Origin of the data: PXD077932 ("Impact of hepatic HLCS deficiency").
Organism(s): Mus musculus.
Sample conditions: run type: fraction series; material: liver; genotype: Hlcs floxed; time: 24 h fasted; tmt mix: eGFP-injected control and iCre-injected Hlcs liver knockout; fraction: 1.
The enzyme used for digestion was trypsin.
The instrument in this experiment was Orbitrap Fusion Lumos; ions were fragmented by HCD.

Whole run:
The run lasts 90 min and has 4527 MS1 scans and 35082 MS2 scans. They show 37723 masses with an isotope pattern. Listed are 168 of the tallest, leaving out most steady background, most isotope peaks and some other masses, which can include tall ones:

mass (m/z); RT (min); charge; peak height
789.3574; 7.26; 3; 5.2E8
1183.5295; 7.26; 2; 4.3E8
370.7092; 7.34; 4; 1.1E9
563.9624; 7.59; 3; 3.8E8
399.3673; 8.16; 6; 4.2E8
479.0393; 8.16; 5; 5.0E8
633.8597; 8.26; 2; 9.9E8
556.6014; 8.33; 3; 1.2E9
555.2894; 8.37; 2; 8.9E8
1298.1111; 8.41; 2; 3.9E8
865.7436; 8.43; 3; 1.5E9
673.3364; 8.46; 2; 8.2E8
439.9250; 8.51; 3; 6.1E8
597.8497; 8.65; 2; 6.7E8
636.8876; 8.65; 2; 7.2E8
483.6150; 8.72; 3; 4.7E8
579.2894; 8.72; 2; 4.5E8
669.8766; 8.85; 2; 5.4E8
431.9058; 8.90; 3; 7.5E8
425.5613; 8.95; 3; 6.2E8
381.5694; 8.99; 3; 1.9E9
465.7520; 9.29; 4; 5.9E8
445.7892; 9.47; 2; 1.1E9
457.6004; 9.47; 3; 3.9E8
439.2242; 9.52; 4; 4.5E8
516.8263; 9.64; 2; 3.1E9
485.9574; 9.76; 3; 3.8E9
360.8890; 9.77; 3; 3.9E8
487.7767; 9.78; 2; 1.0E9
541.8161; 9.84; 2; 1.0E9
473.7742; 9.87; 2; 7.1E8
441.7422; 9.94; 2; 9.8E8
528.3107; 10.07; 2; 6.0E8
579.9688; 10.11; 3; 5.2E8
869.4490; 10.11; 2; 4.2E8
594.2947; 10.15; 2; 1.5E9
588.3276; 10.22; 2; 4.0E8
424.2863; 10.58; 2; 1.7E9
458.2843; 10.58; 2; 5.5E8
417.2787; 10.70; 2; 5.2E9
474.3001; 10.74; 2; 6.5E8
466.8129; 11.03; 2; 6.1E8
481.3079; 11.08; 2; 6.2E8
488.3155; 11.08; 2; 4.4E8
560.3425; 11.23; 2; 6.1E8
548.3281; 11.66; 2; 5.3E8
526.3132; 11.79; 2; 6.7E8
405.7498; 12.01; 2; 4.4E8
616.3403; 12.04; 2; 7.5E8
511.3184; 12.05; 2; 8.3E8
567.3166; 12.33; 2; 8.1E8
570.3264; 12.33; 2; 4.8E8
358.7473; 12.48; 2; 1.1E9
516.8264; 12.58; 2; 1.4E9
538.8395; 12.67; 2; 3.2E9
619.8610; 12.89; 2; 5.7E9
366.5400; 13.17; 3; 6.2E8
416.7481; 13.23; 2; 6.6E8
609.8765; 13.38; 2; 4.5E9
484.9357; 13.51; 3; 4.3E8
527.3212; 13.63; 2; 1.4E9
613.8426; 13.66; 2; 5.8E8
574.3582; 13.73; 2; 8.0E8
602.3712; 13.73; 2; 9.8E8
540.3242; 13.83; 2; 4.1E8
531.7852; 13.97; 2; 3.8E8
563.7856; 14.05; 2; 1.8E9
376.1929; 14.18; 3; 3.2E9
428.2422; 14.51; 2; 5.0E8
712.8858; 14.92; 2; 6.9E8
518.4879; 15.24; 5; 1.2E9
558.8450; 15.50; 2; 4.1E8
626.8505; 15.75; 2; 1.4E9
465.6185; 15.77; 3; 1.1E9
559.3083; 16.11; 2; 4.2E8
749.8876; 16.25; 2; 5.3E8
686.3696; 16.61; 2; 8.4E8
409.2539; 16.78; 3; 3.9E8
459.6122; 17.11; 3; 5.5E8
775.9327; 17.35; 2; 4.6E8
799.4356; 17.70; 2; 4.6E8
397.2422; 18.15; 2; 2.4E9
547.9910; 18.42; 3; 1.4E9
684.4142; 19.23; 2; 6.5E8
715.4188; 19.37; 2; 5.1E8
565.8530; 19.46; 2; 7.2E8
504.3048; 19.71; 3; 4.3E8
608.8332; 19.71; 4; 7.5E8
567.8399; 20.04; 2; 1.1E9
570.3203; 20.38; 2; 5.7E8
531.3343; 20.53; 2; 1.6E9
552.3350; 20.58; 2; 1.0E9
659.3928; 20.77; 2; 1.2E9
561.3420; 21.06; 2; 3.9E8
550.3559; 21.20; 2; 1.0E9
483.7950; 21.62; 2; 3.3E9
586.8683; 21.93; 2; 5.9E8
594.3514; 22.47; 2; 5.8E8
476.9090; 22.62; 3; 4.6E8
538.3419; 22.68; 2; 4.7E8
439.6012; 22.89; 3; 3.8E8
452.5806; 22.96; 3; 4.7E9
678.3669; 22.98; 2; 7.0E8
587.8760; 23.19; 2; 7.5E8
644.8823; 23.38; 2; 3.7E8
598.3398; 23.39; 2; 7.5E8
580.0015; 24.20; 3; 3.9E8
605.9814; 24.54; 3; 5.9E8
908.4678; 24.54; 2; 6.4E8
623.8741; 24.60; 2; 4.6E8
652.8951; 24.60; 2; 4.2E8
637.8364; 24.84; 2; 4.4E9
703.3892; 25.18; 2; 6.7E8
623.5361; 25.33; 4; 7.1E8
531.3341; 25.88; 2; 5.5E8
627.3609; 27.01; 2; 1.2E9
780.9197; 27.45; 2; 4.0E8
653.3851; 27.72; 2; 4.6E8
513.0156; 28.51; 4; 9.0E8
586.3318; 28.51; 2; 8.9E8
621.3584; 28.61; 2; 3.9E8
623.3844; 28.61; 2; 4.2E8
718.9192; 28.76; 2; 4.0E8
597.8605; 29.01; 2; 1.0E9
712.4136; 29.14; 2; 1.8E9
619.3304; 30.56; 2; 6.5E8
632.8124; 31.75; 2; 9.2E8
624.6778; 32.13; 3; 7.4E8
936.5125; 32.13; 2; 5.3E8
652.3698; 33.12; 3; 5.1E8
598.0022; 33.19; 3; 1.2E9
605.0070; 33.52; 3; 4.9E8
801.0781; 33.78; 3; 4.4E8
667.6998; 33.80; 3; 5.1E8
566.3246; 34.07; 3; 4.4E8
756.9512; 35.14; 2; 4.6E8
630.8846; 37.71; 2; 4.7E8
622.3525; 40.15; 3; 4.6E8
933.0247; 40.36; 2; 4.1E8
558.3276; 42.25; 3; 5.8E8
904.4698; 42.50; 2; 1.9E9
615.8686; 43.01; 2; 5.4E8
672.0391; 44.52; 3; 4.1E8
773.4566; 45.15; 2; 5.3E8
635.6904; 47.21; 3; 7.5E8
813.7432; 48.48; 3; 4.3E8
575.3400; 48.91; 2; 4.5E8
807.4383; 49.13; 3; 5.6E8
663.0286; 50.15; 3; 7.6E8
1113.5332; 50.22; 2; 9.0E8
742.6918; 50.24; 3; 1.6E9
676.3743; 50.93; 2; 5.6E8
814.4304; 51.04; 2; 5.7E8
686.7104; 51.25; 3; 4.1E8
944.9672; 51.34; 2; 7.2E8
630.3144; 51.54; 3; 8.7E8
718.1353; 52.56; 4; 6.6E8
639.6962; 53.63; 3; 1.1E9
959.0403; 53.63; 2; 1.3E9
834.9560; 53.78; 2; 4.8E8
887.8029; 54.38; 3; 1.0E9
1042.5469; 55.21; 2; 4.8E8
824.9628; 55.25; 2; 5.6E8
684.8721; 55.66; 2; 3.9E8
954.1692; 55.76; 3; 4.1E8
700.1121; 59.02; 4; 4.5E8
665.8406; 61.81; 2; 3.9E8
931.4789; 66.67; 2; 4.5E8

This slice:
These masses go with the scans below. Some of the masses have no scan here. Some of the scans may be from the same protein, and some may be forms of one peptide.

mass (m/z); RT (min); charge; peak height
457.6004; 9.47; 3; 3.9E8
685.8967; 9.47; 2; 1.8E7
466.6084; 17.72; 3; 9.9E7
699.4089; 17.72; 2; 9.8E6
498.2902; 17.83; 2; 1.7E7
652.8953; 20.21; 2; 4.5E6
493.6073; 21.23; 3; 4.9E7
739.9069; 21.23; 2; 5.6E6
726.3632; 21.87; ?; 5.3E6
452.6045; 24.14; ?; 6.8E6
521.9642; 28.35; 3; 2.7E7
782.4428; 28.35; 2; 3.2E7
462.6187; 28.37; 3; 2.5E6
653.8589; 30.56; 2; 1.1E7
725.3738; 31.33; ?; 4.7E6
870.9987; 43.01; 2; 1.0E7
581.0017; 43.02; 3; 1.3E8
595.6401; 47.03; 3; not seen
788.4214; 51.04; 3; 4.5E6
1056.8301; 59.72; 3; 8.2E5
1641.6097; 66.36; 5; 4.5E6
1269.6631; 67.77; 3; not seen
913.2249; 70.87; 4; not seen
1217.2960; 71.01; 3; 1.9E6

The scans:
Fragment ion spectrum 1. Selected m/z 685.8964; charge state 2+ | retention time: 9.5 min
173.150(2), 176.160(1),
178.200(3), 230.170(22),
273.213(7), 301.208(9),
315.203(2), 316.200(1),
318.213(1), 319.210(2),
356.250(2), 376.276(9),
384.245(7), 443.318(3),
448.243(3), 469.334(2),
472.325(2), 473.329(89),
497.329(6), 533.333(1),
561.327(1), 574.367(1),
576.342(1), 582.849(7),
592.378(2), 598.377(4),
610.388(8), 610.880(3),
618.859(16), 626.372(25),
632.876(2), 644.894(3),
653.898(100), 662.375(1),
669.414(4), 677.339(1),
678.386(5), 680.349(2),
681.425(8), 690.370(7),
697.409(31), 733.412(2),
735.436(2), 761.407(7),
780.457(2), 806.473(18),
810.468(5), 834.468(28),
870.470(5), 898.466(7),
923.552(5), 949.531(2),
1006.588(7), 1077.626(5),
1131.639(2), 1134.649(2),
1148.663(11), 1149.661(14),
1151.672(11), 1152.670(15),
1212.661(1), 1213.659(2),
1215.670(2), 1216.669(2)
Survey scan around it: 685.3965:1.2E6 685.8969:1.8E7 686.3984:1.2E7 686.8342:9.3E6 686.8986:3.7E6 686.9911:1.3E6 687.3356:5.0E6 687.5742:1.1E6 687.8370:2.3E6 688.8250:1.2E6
Best hit: [TMT6plex]-AM[Oxidation]LEAHPK[TMT6plex], 0.99
Protein: L-gulonolactone oxidase (Gulo, P58710)
Identified fragments:
230.170: cleaved tag
273.213: a1
301.208: b1
376.276: y1
384.245: b2-CH4SO
448.243: b2
473.329: y2
497.329: b3-CH4SO
533.333: a3
561.327: b3
592.378: y3-H2O
610.388: y3
626.372: b4-CH4SO
653.898: precursor-CH4SO^2
662.375: a4
681.425: y4
690.370: b4
697.409: b5-CH4SO
733.412: a5
761.407: b5
810.468: y5
834.468: b6-CH4SO
870.470: a6
898.466: b6
923.552: y6
1006.588: y7-CH4SO

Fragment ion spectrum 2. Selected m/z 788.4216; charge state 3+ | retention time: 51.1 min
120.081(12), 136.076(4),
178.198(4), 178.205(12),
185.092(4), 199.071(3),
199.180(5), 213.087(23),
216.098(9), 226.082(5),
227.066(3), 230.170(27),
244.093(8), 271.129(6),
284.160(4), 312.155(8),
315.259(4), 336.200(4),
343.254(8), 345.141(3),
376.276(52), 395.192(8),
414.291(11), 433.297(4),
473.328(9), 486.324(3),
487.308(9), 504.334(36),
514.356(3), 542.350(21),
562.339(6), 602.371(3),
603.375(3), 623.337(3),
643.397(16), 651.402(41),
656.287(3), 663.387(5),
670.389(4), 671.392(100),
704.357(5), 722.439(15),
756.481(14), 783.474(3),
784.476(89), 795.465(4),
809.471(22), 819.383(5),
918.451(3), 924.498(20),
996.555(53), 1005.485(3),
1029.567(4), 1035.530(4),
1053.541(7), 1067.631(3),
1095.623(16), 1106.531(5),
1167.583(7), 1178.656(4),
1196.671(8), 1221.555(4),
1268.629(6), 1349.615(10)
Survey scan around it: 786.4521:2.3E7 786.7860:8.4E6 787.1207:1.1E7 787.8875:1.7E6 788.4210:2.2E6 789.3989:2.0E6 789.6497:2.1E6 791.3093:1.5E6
Best hit: [TMT6plex]-LAQELPDVTNEDSAFQK[TMT6plex], 0.99
Protein: Regulator of microtubule dynamics protein 3 (Rmdn3, Q3UJU9)
Identified fragments:
120.081: imm(F)
185.092: int(PD-CO)
213.087: int(PD)
216.098: int(TN)
226.082: int(NE-H2O)
230.170: cleaved tag
244.093: int(NE)
312.155: int(PDV)
315.259: a1
343.254: b1
345.141: int(TNE)
376.276: y1
414.291: b2
486.324: y2-H2O
487.308: y2-NH3
504.334: y2
514.356: a3
542.350: b3
643.397: a4
651.402: y3
656.287: int(PDVTNE)
671.392: b4
722.439: y4
756.481: a5
784.476: b5
809.471: y5
924.498: y6
996.555: b7
1035.530: y7-H2O
1053.541: y7
1067.631: a8
1095.623: b8
1167.583: y8
1178.656: b9-H2O
1196.671: b9
1268.629: y9

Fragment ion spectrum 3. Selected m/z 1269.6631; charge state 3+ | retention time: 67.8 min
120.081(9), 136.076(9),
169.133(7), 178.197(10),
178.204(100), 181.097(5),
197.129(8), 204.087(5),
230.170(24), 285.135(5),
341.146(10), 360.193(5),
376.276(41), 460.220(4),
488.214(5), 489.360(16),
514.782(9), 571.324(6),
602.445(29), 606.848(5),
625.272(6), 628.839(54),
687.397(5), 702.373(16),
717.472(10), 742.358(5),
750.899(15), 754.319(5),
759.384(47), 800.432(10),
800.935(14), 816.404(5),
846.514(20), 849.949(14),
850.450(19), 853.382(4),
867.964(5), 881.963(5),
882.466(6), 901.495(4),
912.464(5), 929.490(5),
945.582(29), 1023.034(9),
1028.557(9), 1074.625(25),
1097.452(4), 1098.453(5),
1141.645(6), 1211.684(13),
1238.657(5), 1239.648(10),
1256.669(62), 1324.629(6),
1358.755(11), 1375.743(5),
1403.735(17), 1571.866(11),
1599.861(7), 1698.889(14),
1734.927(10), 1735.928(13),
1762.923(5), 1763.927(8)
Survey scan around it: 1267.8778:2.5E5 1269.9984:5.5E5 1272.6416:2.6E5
Best hit: [TMT6plex]-REEDGIVLDFPVYPTFPQDFHEVEDLIK[TMT6plex] at M+1, 0.99
Protein: Phenazine biosynthesis-like domain-containing protein 2 (Pbld2, Q9CXN7)
Identified fragments:
120.081: imm(F)
136.076: imm(Y)
169.133: int(PV-CO)
197.129: int(PV)
230.170: cleaved tag
285.135: int(FH)
341.146: int(PQD)
360.193: int(PVY)
376.276: y1
488.214: int(FPQD)
489.360: y2
514.782: b7^2
571.324: b8^2
602.445: y3
625.272: int(PQDFH)
628.839: b9^2
702.373: b10^2
717.472: y4
742.358: b4-NH3
750.899: b11^2
754.319: int(PQDFHE)
759.384: b4
800.432: b12^2
800.935: b12^2 13C
816.404: b5
846.514: y5
849.949: y12^2
850.450: y12^2 13C
881.963: b13^2
882.466: b13^2 13C
901.495: a6
912.464: b6-NH3
929.490: b6
945.582: y6
1028.557: b7
1074.625: y7
1141.645: b8
1211.684: y8
1238.657: b9-H2O
1239.648: b9-NH3
1256.669: b9
1358.755: y9
1375.743: a10
1403.735: b10
1571.866: a12
1599.861: b12
1698.889: y12
1734.927: a13
1735.928: a13 13C
1762.923: b13
1763.927: b13 13C

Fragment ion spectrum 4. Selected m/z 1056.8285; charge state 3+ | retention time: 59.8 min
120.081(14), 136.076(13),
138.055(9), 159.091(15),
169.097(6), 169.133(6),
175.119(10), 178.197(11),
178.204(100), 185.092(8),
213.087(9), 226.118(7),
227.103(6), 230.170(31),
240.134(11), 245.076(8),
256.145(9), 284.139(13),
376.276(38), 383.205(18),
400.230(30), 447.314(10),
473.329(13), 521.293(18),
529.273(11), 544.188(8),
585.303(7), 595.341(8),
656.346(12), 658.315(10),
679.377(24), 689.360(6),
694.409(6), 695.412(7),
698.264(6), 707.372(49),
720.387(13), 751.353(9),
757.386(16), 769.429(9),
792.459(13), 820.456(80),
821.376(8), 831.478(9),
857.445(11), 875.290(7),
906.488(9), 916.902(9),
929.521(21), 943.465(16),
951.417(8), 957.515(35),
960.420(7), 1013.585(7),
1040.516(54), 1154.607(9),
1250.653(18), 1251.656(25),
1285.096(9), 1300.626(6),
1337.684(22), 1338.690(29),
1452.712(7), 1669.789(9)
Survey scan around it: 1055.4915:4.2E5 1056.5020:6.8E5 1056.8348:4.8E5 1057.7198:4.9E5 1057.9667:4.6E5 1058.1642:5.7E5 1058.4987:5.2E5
Best hit: [TMT6plex]-GFSWLHPDSEDSEDSPLPWVEEPQR, 0.99
Protein: C-type lectin domain family 14 member A (Clec14a, Q8VCP9)
Identified fragments:
120.081: imm(F)
159.091: imm(W)
175.119: y1
185.092: int(SP)
213.087: int(PD)
226.118: int(PQ)
227.103: int(EP)
230.170: cleaved tag
245.076: int(ED)
256.145: int(PW-CO)
284.139: int(PW)
383.205: y3-NH3
400.230: y3
521.293: b3
529.273: y4
544.188: int(PDSED)
585.303: b8^2
658.315: y5
679.377: a4
689.360: b4-H2O
707.372: b4
757.386: y6
792.459: a5
820.456: b5
929.521: a6
943.465: y7
957.515: b6
1040.516: y8
1250.653: y10
1251.656: y10 13C
1337.684: y11
1338.690: y11 13C
1452.712: y12

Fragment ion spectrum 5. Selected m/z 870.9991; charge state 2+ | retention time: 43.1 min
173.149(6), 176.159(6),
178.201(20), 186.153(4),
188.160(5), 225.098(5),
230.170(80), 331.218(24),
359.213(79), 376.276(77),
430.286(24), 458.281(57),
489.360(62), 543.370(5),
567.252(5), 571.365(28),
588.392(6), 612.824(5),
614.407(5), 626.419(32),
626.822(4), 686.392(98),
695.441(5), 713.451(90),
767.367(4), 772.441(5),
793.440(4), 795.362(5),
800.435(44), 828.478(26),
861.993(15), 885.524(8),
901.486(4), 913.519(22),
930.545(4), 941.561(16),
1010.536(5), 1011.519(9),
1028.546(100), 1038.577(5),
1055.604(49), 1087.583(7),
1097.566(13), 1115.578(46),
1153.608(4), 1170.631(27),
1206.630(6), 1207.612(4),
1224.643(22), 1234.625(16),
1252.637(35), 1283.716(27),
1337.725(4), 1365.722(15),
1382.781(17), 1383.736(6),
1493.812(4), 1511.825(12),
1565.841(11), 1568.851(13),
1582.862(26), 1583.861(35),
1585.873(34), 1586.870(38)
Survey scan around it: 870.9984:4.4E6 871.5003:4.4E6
Best hit: [TMT6plex]-EVLDNLDSHLK[TMT6plex], 0.99
Protein: L-gulonolactone oxidase (Gulo, P58710)
Identified fragments:
225.098: int(SH)
230.170: cleaved tag
331.218: a1
359.213: b1
376.276: y1
430.286: a2
458.281: b2
489.360: y2
543.370: a3
571.365: b3
626.419: y3
626.822: b9^2
686.392: b4
695.441: y4-H2O
713.451: y4
772.441: a5
800.435: b5
828.478: y5
861.993: precursor-H2O^2
885.524: a6
913.519: b6
941.561: y6
1010.536: b7-H2O
1011.519: b7-NH3
1028.546: b7
1038.577: y7-NH3
1055.604: y7
1087.583: a8
1097.566: b8-H2O
1115.578: b8
1153.608: y8-NH3
1170.631: y8
1224.643: a9
1234.625: b9-H2O
1252.637: b9
1283.716: y9
1337.725: a10
1365.722: b10
1382.781: y10

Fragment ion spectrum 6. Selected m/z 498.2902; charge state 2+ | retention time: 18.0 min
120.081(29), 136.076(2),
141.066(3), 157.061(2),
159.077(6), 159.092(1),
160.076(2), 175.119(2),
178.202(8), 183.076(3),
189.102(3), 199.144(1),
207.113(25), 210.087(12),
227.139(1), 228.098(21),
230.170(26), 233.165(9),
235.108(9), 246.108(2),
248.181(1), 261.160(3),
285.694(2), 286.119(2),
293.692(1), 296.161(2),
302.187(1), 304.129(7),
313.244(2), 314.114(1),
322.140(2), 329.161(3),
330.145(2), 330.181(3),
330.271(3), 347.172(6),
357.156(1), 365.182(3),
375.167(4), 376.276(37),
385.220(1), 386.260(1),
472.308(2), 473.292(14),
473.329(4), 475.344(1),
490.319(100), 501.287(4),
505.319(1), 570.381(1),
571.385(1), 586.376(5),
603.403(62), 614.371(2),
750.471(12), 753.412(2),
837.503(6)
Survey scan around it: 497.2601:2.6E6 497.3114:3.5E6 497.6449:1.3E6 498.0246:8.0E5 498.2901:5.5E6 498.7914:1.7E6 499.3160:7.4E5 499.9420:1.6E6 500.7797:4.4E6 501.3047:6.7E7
Best hit: ASSFLNK[TMT6plex], 0.98
Protein: Complement component C8 alpha chain (C8a, Q8K182)
Identified fragments:
120.081: imm(F)
141.066: b2-H2O
159.077: b2
207.113: int(SF-CO)
228.098: b3-H2O
230.170: cleaved tag
233.165: int(FL-CO)
235.108: int(SF)
246.108: b3
261.160: int(FL)
304.129: int(SSF-H2O)
322.140: int(SSF)
375.167: b4-H2O
376.276: y1
472.308: y2-H2O
473.292: y2-NH3
490.319: y2
586.376: y3-NH3
603.403: y3
750.471: y4
837.503: y5

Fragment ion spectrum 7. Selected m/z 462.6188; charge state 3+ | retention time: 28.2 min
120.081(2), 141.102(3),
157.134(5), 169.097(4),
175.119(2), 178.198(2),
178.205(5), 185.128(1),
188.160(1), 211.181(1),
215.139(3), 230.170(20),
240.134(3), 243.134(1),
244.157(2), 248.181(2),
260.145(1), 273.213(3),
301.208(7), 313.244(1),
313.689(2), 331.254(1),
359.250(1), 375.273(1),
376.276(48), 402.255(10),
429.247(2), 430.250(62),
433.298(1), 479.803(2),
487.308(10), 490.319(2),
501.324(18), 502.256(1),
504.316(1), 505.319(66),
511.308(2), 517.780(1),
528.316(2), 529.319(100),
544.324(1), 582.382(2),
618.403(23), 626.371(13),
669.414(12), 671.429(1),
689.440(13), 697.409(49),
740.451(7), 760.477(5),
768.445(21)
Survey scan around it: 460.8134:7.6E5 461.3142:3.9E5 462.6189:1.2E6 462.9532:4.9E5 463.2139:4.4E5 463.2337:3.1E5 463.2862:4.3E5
Best hit: [TMT6plex]-AEVPAALEK[TMT6plex], 0.99
Protein: Thiamine-triphosphatase (Thtpa, Q8JZL3)
Identified fragments:
141.102: int(PA-CO)
157.134: int(AL-CO)
169.097: int(PA)
185.128: int(AL)
215.139: int(LE-CO)
230.170: cleaved tag
240.134: int(PAA)
243.134: int(LE)
244.157: y2-H2O^2
273.213: a1
301.208: b1
359.250: y1-NH3
376.276: y1
402.255: a2
430.250: b2
487.308: y2-H2O
501.324: a3
505.319: y2
511.308: b3-H2O
529.319: b3
618.403: y3
626.371: b4
669.414: a5
671.429: y4-H2O
689.440: y4
697.409: b5
740.451: a6
760.477: y5
768.445: b6

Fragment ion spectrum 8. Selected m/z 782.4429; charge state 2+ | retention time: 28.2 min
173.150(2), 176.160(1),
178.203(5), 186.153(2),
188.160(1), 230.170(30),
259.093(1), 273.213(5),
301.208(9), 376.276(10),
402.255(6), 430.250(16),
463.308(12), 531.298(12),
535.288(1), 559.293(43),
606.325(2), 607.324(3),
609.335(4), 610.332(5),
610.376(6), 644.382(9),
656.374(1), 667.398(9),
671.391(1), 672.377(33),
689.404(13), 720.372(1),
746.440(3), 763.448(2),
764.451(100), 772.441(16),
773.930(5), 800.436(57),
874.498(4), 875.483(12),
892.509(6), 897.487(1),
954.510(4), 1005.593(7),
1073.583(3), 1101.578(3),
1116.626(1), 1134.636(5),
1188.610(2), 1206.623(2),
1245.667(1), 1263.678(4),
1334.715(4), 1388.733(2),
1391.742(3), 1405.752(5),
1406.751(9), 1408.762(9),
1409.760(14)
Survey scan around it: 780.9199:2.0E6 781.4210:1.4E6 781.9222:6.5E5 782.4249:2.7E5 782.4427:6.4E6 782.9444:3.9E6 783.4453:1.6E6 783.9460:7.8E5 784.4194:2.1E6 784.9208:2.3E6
Best hit: [TMT6plex]-AEELQPGFSK[TMT6plex], 0.99
Protein: Regulator of microtubule dynamics protein 3 (Rmdn3, Q3UJU9)
Identified fragments:
230.170: cleaved tag
259.093: int(EE)
273.213: a1
301.208: b1
376.276: y1
402.255: a2
430.250: b2
463.308: y2
531.298: a3
559.293: b3
610.376: y3
644.382: a4
667.398: y4
672.377: b4
746.440: y5-H2O
764.451: y5
772.441: a5
773.930: precursor-NH3^2
800.436: b5
874.498: y6-H2O
875.483: y6-NH3
892.509: y6
897.487: b6
954.510: b7
1005.593: y7
1073.583: a8
1101.578: b8
1116.626: y8-H2O
1134.636: y8
1188.610: b9
1245.667: y9-H2O
1263.678: y9

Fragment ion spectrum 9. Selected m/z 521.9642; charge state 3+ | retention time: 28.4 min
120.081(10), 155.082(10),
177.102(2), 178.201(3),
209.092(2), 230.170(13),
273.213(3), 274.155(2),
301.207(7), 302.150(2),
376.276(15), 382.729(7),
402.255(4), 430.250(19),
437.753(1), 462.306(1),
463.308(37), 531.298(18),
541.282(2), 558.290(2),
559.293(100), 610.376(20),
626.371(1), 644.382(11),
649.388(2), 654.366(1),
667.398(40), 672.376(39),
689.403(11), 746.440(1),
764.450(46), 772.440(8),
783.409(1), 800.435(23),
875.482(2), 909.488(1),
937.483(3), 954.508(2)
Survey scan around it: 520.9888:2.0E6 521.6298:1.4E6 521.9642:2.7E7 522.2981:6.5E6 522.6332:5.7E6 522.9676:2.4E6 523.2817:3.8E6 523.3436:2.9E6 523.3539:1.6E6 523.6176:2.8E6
Same neutral mass as scan 8, in a different charge state and at about the same time. The peaks in common include that scan's b4, b5, b7, y1, y2, y3, y4 and y5.
Best hit: [TMT6plex]-AEELQPGFSK[TMT6plex], 0.99
Protein: Regulator of microtubule dynamics protein 3 (Rmdn3, Q3UJU9)
Identified fragments:
120.081: imm(F)
155.082: int(PG)
230.170: cleaved tag
273.213: a1
301.207: b1
302.150: int(PGF)
376.276: y1
382.729: y5^2
402.255: a2
430.250: b2
437.753: y6-H2O^2
463.308: y2
531.298: a3
541.282: b3-H2O
559.293: b3
610.376: y3
644.382: a4
649.388: y4-H2O
654.366: b4-H2O
667.398: y4
672.376: b4
746.440: y5-H2O
764.450: y5
772.440: a5
783.409: b5-NH3
800.435: b5
875.482: y6-NH3
937.483: b7-NH3
954.508: b7

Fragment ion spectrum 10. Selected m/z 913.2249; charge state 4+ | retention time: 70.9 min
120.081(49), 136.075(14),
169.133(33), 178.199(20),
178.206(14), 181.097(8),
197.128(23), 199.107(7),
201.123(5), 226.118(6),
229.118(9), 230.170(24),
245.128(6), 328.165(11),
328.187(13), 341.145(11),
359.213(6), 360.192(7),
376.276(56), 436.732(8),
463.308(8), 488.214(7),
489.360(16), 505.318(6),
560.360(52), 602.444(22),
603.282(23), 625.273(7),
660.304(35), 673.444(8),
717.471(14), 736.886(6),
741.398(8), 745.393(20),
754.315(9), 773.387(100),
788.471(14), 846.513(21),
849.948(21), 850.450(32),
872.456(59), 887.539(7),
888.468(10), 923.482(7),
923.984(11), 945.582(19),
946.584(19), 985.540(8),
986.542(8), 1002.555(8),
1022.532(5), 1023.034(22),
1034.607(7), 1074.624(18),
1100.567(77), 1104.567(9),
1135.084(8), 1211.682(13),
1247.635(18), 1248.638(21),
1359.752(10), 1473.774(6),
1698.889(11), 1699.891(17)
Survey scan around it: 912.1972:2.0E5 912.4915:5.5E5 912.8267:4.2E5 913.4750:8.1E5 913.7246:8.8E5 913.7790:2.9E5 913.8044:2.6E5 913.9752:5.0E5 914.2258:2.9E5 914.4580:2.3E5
Best hit: [TMT6plex]-EEDGIVLDFPVYPTFPQDFHEVEDLIK[TMT6plex], 0.99
Protein: Phenazine biosynthesis-like domain-containing protein 2 (Pbld2, Q9CXN7)
Identified fragments:
120.081: imm(F)
136.075: imm(Y)
169.133: int(PV-CO)
181.097: int(PT-H2O)
197.128: int(PV)
199.107: int(PT)
201.123: int(LD-CO)
226.118: int(PQ)
229.118: int(LD)
230.170: cleaved tag
245.128: int(FP)
328.187: int(VLD)
341.145: int(PQD)
359.213: b1
360.192: int(PVY)
376.276: y1
488.214: int(FPQD)
489.360: y2
602.444: y3
603.282: b3
625.273: int(PQDFH)
660.304: b4
717.471: y4
745.393: a5
754.315: int(PQDFHE)
773.387: b5
846.513: y5
849.948: y12^2
850.450: y12^2 13C
872.456: b6
923.482: y13^2
923.984: y13^2 13C
945.582: y6
946.584: y6 13C
985.540: b7
986.542: b7 13C
1022.532: y15^2
1074.624: y7
1100.567: b8
1211.682: y8
1247.635: b9
1248.638: b9 13C
1473.774: y10
1698.889: y12
1699.891: y12 13C

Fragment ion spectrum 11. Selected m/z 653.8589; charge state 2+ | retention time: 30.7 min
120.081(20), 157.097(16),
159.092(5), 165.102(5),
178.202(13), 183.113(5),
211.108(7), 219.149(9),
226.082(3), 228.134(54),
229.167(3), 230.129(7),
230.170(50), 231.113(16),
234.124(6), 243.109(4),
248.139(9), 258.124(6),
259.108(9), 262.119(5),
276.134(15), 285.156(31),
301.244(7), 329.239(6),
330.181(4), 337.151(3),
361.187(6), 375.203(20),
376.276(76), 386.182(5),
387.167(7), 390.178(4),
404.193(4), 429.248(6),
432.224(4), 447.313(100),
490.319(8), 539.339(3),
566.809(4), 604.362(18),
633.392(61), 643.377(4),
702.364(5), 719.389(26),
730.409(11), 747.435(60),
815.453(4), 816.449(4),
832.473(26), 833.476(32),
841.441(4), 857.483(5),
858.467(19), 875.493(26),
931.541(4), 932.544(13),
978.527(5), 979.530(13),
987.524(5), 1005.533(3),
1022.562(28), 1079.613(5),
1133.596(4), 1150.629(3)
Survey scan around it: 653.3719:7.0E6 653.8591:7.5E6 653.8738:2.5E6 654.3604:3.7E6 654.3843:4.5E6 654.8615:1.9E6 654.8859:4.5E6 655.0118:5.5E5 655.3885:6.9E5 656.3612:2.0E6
Best hit: GVQFQNWAK[TMT6plex], 0.99
Protein: L-gulonolactone oxidase (Gulo, P58710)
Identified fragments:
120.081: imm(F)
157.097: b2
159.092: imm(W)
228.134: int(VQ)
230.129: int(WA-CO)
230.170: cleaved tag
243.109: int(QN)
248.139: int(QF-CO)
258.124: int(WA)
276.134: int(QF)
285.156: b3
375.203: int(VQF)
376.276: y1
390.178: int(FQN)
404.193: int(QFQ)
432.224: b4
447.313: y2
633.392: y3
730.409: y4-NH3
747.435: y4
858.467: y5-NH3
875.493: y5
1005.533: y6-NH3
1022.562: y6
1133.596: y7-NH3
1150.629: y7

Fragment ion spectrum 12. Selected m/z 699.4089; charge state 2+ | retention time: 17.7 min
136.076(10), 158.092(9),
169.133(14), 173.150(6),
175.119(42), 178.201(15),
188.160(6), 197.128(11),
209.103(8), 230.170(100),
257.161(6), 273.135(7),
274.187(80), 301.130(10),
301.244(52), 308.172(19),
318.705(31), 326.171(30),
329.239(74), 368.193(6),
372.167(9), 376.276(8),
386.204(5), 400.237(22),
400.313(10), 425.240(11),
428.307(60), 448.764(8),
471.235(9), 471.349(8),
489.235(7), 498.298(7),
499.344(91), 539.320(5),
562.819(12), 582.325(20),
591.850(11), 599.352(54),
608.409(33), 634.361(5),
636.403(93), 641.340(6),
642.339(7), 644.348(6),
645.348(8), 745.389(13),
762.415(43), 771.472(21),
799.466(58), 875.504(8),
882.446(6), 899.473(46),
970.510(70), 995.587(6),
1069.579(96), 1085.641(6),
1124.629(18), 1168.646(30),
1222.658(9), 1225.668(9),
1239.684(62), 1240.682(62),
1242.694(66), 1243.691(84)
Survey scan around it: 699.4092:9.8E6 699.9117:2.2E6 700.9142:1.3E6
Best hit: [TMT6plex]-VVAHYPVEVR, 0.99
Protein: L-gulonolactone oxidase (Gulo, P58710)
Identified fragments:
136.076: imm(Y)
158.092: y1-NH3
169.133: int(PV-CO)
175.119: y1
197.128: int(PV)
209.103: int(AH)
230.170: cleaved tag
257.161: y2-NH3
273.135: int(HY-CO)
274.187: y2
301.130: int(HY)
301.244: a1
308.172: int(VAH)
326.171: int(PVE)
329.239: b1
372.167: int(AHY)
386.204: y3-NH3
400.237: b5^2
400.313: a2
425.240: int(PVEV)
428.307: b2
448.764: b6^2
471.235: int(VAHY)
471.349: a3
489.235: int(YPVE)
498.298: b7^2
499.344: b3
562.819: b8^2
582.325: y5-NH3
599.352: y5
608.409: a4
636.403: b4
745.389: y6-NH3
762.415: y6
771.472: a5
799.466: b5
882.446: y7-NH3
899.473: y7
970.510: y8
995.587: b7
1069.579: y9
1124.629: b8

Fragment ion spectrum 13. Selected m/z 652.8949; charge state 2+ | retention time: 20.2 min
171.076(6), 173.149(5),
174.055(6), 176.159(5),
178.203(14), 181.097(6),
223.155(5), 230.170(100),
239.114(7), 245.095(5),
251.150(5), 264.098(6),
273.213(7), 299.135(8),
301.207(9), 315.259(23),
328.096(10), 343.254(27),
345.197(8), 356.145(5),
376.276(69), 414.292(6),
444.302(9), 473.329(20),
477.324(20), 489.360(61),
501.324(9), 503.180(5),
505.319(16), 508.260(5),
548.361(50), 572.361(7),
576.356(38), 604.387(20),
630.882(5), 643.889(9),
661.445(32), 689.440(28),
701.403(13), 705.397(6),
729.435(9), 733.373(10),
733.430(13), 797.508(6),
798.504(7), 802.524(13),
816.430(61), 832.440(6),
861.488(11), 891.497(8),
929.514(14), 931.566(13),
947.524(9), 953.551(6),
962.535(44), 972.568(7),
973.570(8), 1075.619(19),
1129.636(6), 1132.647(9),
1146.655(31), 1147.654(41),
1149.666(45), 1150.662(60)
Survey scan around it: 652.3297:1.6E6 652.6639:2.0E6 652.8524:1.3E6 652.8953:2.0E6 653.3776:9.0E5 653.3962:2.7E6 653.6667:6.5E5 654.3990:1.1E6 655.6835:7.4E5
Best hit: [TMT6plex]-ALSVEAEK[TMT6plex], 0.95
Protein: RNA-binding protein Ro60 (RO60, O08848)
Identified fragments:
230.170: cleaved tag
273.213: a1
301.207: b1
376.276: y1
414.292: b2
473.329: a3
501.324: b3
505.319: y2
576.356: y3
643.889: precursor-H2O^2
705.397: y4
729.435: b5
891.497: y6
929.514: b7
Likely interfering peptide: [TMT6plex]-ITQEDIK[TMT6plex] (2+), giving b2 444.302, y2 489.360, b3 572.361, y3 604.387, b4 701.403, y4 733.430, b5 816.430, y5 861.488, y6 962.535

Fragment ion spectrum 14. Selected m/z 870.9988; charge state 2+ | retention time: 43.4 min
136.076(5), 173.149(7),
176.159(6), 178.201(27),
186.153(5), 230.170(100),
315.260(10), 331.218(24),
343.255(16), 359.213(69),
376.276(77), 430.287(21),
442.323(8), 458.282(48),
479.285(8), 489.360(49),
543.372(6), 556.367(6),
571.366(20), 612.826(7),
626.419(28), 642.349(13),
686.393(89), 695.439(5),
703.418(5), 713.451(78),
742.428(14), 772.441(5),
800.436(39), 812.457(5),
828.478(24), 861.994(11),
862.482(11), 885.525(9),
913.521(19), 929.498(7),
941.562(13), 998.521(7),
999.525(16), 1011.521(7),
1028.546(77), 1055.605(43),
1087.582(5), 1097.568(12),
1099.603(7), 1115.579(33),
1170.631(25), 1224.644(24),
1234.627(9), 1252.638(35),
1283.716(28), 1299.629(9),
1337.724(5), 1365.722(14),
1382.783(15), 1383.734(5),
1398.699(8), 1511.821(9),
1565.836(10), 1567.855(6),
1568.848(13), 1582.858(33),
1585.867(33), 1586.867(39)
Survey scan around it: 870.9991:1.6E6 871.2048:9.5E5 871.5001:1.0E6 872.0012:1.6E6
Same precursor as scan 5 and at about the same time. Shared peaks include scan 5's y3, y4, y5, y6, y7, y8, y9 and y10.
Best hit: [TMT6plex]-EVLDNLDSHLK[TMT6plex], 0.99
Protein: L-gulonolactone oxidase (Gulo, P58710)
Identified fragments:
230.170: cleaved tag
331.218: a1
359.213: b1
376.276: y1
430.287: a2
458.282: b2
489.360: y2
543.372: a3
571.366: b3
626.419: y3
686.393: b4
695.439: y4-H2O
713.451: y4
772.441: a5
800.436: b5
828.478: y5
861.994: precursor-H2O^2
862.482: precursor-NH3^2
885.525: a6
913.521: b6
941.562: y6
1011.521: b7-NH3
1028.546: b7
1055.605: y7
1087.582: a8
1097.568: b8-H2O
1115.579: b8
1170.631: y8
1224.644: a9
1234.627: b9-H2O
1252.638: b9
1283.716: y9
1337.724: a10
1365.722: b10
1382.783: y10

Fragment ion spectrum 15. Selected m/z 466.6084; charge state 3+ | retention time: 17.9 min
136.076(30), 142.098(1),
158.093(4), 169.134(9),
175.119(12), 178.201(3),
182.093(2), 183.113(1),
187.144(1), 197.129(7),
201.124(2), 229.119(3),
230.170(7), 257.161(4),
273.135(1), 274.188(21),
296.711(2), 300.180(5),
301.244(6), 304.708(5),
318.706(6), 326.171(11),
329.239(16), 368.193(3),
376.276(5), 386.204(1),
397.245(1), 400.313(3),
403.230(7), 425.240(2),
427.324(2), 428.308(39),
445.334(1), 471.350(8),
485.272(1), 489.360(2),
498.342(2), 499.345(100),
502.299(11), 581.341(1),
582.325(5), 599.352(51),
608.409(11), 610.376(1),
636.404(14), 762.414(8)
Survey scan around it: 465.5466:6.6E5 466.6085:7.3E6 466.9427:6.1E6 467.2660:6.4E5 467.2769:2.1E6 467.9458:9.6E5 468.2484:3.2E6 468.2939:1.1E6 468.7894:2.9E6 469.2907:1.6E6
The same neutral mass as scan 12, at another charge and at about the same time. Recurring here: scan 12's b1, b2, b3, b4, y1, y2, y5 and y6.
Best hit: [TMT6plex]-VVAHYPVEVR, 0.99
Protein: L-gulonolactone oxidase (Gulo, P58710)
Identified fragments:
136.076: imm(Y)
158.093: y1-NH3
169.134: int(PV-CO)
175.119: y1
197.129: int(PV)
201.124: int(VE-CO)
229.119: int(VE)
230.170: cleaved tag
257.161: y2-NH3
274.188: y2
300.180: y5^2
301.244: a1
318.706: b4^2
326.171: int(PVE)
329.239: b1
386.204: y3-NH3
400.313: a2
403.230: y3
425.240: int(PVEV)
428.308: b2
471.350: a3
485.272: y4-NH3
499.345: b3
502.299: y4
581.341: y5-H2O
582.325: y5-NH3
599.352: y5
608.409: a4
636.404: b4
762.414: y6

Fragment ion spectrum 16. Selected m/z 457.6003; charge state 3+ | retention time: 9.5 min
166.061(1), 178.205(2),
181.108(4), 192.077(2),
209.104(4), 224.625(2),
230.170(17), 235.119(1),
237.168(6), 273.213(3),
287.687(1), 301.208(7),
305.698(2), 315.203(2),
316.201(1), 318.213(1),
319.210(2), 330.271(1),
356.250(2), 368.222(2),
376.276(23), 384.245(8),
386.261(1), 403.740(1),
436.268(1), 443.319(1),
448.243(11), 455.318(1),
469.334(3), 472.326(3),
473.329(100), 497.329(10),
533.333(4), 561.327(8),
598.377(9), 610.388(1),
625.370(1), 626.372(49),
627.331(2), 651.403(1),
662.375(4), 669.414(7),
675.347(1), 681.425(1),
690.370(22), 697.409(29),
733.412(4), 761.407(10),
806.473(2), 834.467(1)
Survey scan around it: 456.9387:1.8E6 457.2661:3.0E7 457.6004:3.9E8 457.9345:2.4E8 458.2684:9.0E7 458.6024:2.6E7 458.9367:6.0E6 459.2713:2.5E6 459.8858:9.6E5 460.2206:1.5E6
Same neutral mass as scan 1, at another charge and at about the same time. Shared peaks include scan 1's b2, b3, b4, b5, y1, y2, y3 and y4.
Best hit: [TMT6plex]-AM[Oxidation]LEAHPK[TMT6plex], 0.99
Protein: L-gulonolactone oxidase (Gulo, P58710)
Identified fragments:
181.108: int(AH-CO)
209.104: int(AH)
230.170: cleaved tag
235.119: int(HP)
237.168: y2^2
273.213: a1
301.208: b1
305.698: y3^2
376.276: y1
384.245: b2-CH4SO
436.268: precursor-CH4SO^3
448.243: b2
455.318: y2-H2O
473.329: y2
497.329: b3-CH4SO
533.333: a3
561.327: b3
610.388: y3
626.372: b4-CH4SO
662.375: a4
681.425: y4
690.370: b4
697.409: b5-CH4SO
733.412: a5
761.407: b5
834.467: b6-CH4SO

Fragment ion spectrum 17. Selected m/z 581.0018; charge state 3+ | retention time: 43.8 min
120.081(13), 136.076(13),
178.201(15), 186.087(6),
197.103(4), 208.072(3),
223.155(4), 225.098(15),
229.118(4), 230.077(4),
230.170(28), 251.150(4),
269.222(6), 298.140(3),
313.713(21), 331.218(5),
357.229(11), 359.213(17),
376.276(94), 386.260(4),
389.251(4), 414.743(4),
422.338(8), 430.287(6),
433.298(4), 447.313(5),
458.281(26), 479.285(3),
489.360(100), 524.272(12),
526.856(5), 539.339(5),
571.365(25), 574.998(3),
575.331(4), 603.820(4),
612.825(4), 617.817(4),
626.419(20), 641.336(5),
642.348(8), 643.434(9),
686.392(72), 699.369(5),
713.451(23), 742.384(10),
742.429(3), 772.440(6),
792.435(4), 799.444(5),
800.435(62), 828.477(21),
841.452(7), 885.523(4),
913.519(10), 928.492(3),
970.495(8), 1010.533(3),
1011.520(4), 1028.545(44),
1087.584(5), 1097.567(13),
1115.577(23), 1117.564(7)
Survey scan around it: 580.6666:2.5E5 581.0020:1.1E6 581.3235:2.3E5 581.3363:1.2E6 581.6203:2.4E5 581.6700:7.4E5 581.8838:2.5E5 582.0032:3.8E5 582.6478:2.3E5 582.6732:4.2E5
The same neutral mass as scan 5, in a different charge state. The peaks in common include that scan's b6, b7, b8, y1, y2, y3, y4 and y5.
Best hit: [TMT6plex]-EVLDNLDSHLK[TMT6plex], 0.99
Protein: L-gulonolactone oxidase (Gulo, P58710)
Identified fragments:
197.103: int(SH-CO)
223.155: int(HL-CO)
225.098: int(SH)
229.118: int(LD)
230.077: int(DN)
230.170: cleaved tag
251.150: int(HL)
313.713: y3^2
331.218: a1
357.229: y4^2
359.213: b1
376.276: y1
414.743: y5^2
430.287: a2
458.281: b2
489.360: y2
571.365: b3
574.998: precursor-H2O^3
575.331: precursor-NH3^3
617.817: b9-H2O^2
626.419: y3
686.392: b4
713.451: y4
772.440: a5
800.435: b5
828.477: y5
885.523: a6
913.519: b6
1010.533: b7-H2O
1011.520: b7-NH3
1028.545: b7
1087.584: a8
1097.567: b8-H2O
1115.577: b8

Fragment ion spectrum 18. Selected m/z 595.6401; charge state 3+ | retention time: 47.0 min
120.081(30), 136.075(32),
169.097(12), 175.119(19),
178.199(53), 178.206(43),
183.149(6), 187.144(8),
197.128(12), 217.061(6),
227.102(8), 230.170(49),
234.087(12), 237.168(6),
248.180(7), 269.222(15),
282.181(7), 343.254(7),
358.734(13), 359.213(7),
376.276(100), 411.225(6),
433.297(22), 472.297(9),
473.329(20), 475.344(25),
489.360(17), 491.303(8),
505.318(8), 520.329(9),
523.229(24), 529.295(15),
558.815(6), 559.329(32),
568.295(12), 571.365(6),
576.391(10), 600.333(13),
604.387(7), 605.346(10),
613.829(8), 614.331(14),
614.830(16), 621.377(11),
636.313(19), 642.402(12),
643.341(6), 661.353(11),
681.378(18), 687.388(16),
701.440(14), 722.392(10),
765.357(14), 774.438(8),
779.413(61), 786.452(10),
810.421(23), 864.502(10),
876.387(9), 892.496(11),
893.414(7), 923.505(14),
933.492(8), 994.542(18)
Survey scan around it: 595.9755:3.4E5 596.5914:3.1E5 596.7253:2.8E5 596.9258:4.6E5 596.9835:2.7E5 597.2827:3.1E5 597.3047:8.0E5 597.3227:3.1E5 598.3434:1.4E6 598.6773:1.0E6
Best hit: [TMT6plex]-LTDYGLQEISTC[Carbamidomethyl]R, 0.99
Protein: STAM-binding protein (Stambp, Q9CQ26)
Identified fragments:
136.075: imm(Y)
175.119: y1
230.170: cleaved tag
343.254: b1
523.229: y4
559.329: b3
636.313: y5
722.392: b4
765.357: y6
779.413: b5
864.502: a6
876.387: y7-NH3
892.496: b6
893.414: y7

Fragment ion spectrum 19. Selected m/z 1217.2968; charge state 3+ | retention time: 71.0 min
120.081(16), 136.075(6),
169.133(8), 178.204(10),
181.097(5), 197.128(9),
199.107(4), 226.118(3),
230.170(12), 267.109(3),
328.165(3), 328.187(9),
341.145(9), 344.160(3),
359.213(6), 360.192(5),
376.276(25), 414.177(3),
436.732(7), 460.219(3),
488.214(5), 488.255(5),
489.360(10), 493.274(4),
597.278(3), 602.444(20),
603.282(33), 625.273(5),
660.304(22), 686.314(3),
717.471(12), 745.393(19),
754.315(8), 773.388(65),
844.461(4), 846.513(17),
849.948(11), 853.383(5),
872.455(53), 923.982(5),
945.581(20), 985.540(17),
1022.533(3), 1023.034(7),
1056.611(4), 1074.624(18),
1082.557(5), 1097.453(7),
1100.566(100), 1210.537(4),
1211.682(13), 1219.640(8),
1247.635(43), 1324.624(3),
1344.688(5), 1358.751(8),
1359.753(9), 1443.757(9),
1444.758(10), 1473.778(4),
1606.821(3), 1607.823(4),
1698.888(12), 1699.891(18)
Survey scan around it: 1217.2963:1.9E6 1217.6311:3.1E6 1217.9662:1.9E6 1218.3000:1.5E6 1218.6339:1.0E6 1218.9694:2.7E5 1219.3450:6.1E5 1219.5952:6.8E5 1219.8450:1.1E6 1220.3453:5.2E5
The same neutral mass as scan 10, in a different charge state and at about the same time. Recurring here: that scan's y5, y6, y7, y8, y10, y12, y12^2 and y15^2.
Best hit: [TMT6plex]-EEDGIVLDFPVYPTFPQDFHEVEDLIK[TMT6plex], 0.99
Protein: Phenazine biosynthesis-like domain-containing protein 2 (Pbld2, Q9CXN7)
Identified fragments:
120.081: imm(F)
136.075: imm(Y)
169.133: int(PV-CO)
181.097: int(PT-H2O)
197.128: int(PV)
199.107: int(PT)
226.118: int(PQ)
230.170: cleaved tag
267.109: int(HE)
328.187: int(VLD)
341.145: int(PQD)
359.213: b1
360.192: int(PVY)
376.276: y1
414.177: int(FHE)
488.214: int(FPQD)
488.255: b2
489.360: y2
602.444: y3
603.282: b3
625.273: int(PQDFH)
660.304: b4
686.314: int(PTFPQD)
717.471: y4
745.393: a5
754.315: int(PQDFHE)
773.388: b5
844.461: a6
846.513: y5
849.948: y12^2
872.455: b6
945.581: y6
985.540: b7
1022.533: y15^2
1023.034: y15^2 13C
1056.611: y7-H2O
1074.624: y7
1082.557: b8-H2O
1100.566: b8
1211.682: y8
1219.640: a9
1247.635: b9
1344.688: b10
1358.751: y9
1359.753: y9 13C
1443.757: b11
1444.758: b11 13C
1473.778: y10
1606.821: b12
1607.823: b12 13C
1698.888: y12
1699.891: y12 13C

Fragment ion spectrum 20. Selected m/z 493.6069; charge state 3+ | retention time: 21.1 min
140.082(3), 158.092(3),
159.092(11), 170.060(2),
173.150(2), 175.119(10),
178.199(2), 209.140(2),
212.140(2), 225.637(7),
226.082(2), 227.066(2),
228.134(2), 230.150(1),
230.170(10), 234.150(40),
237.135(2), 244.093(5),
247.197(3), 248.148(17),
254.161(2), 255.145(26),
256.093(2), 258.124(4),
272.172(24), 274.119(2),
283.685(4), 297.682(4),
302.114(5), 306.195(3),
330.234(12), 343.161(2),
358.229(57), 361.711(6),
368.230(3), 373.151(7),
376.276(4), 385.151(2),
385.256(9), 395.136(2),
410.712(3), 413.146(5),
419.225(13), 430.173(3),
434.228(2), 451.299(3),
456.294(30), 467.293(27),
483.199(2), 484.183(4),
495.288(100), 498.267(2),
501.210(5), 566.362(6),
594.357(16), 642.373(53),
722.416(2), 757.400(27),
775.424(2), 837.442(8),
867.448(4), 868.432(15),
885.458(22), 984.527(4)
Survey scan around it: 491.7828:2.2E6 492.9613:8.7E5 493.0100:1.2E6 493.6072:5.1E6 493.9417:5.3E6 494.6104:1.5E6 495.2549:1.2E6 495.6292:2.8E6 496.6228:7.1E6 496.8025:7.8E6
Best hit: [TMT6plex]-QHVQDWAIPR, 0.99
Protein: L-gulonolactone oxidase (Gulo, P58710)
Identified fragments:
158.092: y1-NH3
159.092: imm(W)
175.119: y1
209.140: int(HV-CO)
228.134: int(VQ)
230.170: cleaved tag
237.135: int(HV)
244.093: int(QD)
248.148: b2^2
254.161: y2-H2O
255.145: y2-NH3
258.124: int(WA)
272.172: y2
274.119: int(DW-CO)
297.682: b3^2
302.114: int(DW)
330.234: a1
343.161: int(VQD)
358.229: b1
361.711: b4^2
368.230: y3-NH3
373.151: int(DWA)
385.256: y3
410.712: b5-NH3^2
419.225: b5^2
430.173: int(QDW)
434.228: y7-H2O^2
456.294: y4
467.293: a2
495.288: b2
501.210: int(QDWA)
566.362: a3
594.357: b3
642.373: y5
722.416: b4
757.400: y6
837.442: b5
867.448: y7-H2O
868.432: y7-NH3
885.458: y7
984.527: y8

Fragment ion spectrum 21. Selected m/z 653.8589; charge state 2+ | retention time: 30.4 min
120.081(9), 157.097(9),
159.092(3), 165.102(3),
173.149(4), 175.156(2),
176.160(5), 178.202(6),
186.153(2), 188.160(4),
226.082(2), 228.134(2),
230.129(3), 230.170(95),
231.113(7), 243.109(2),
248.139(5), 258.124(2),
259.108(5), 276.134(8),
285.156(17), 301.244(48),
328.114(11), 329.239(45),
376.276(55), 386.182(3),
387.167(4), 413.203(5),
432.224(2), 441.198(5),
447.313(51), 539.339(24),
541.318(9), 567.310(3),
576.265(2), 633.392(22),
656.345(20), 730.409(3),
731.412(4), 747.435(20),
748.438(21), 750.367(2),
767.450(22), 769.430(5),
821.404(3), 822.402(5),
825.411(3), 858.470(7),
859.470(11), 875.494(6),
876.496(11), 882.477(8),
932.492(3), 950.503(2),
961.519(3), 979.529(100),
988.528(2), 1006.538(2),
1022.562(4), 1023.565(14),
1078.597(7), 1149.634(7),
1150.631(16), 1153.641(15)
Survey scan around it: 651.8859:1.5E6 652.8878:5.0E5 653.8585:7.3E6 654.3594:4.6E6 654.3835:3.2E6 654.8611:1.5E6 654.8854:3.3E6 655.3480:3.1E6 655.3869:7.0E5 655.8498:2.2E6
The same precursor as scan 11 and at about the same time. Recurring here: that scan's b4, y1, y2, y3, y4, y5, y6 and y7.
Best hit: GVQFQNWAK[TMT6plex], 0.99
Protein: L-gulonolactone oxidase (Gulo, P58710)
Identified fragments:
120.081: imm(F)
157.097: b2
159.092: imm(W)
230.170: cleaved tag
285.156: b3
376.276: y1
432.224: b4
447.313: y2
633.392: y3
730.409: y4-NH3
747.435: y4
858.470: y5-NH3
875.494: y5
1022.562: y6
1150.631: y7

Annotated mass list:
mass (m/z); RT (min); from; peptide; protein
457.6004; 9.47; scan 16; [TMT6plex]-AM[Oxidation]LEAHPK[TMT6plex]; Gulo
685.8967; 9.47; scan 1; [TMT6plex]-AM[Oxidation]LEAHPK[TMT6plex]; Gulo
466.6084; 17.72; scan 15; [TMT6plex]-VVAHYPVEVR; Gulo
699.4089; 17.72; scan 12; [TMT6plex]-VVAHYPVEVR; Gulo
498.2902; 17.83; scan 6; ASSFLNK[TMT6plex]; C8a
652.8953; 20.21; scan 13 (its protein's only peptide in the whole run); [TMT6plex]-ALSVEAEK[TMT6plex]; RO60 (rests on one peptide)
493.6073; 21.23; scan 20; [TMT6plex]-QHVQDWAIPR; Gulo
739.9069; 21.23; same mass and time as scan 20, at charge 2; [TMT6plex]-QHVQDWAIPR; Gulo
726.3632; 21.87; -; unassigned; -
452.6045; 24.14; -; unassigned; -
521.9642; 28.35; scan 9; [TMT6plex]-AEELQPGFSK[TMT6plex]; Rmdn3
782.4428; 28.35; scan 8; [TMT6plex]-AEELQPGFSK[TMT6plex]; Rmdn3
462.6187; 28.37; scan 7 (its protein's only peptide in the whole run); [TMT6plex]-AEVPAALEK[TMT6plex]; Thtpa (rests on one peptide)
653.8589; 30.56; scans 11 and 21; GVQFQNWAK[TMT6plex]; Gulo
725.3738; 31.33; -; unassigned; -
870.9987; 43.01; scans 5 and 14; [TMT6plex]-EVLDNLDSHLK[TMT6plex]; Gulo
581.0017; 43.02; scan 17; [TMT6plex]-EVLDNLDSHLK[TMT6plex]; Gulo
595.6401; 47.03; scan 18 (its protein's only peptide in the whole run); [TMT6plex]-LTDYGLQEISTC[Carbamidomethyl]R; Stambp (rests on one peptide)
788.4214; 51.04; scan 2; [TMT6plex]-LAQELPDVTNEDSAFQK[TMT6plex]; Rmdn3
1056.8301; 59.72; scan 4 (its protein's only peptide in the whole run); [TMT6plex]-GFSWLHPDSEDSEDSPLPWVEEPQR; Clec14a (rests on one peptide)
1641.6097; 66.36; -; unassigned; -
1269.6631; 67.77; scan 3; [TMT6plex]-REEDGIVLDFPVYPTFPQDFHEVEDLIK[TMT6plex] at M+1; Pbld2
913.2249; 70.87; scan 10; [TMT6plex]-EEDGIVLDFPVYPTFPQDFHEVEDLIK[TMT6plex]; Pbld2
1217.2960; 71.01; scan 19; [TMT6plex]-EEDGIVLDFPVYPTFPQDFHEVEDLIK[TMT6plex]; Pbld2

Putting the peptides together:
- Scans 1, 5, 11, 12, 14, 15, 16, 17, 20 and 21: 5 peptides of L-gulonolactone oxidase (Gulo, P58710). These scans cover residues 7-15, 201-211, 304-313 and 325-342 of its 440 residues.
- Scans 2, 8 and 9: 2 peptides of Regulator of microtubule dynamics protein 3 (Rmdn3, Q3UJU9). These scans cover residues 410-419 and 444-460 of its 470 residues.
- Scans 3, 10 and 19: 2 peptides of Phenazine biosynthesis-like domain-containing protein 2 (Pbld2, Q9CXN7). These scans cover residues 114-141 of its 288 residues.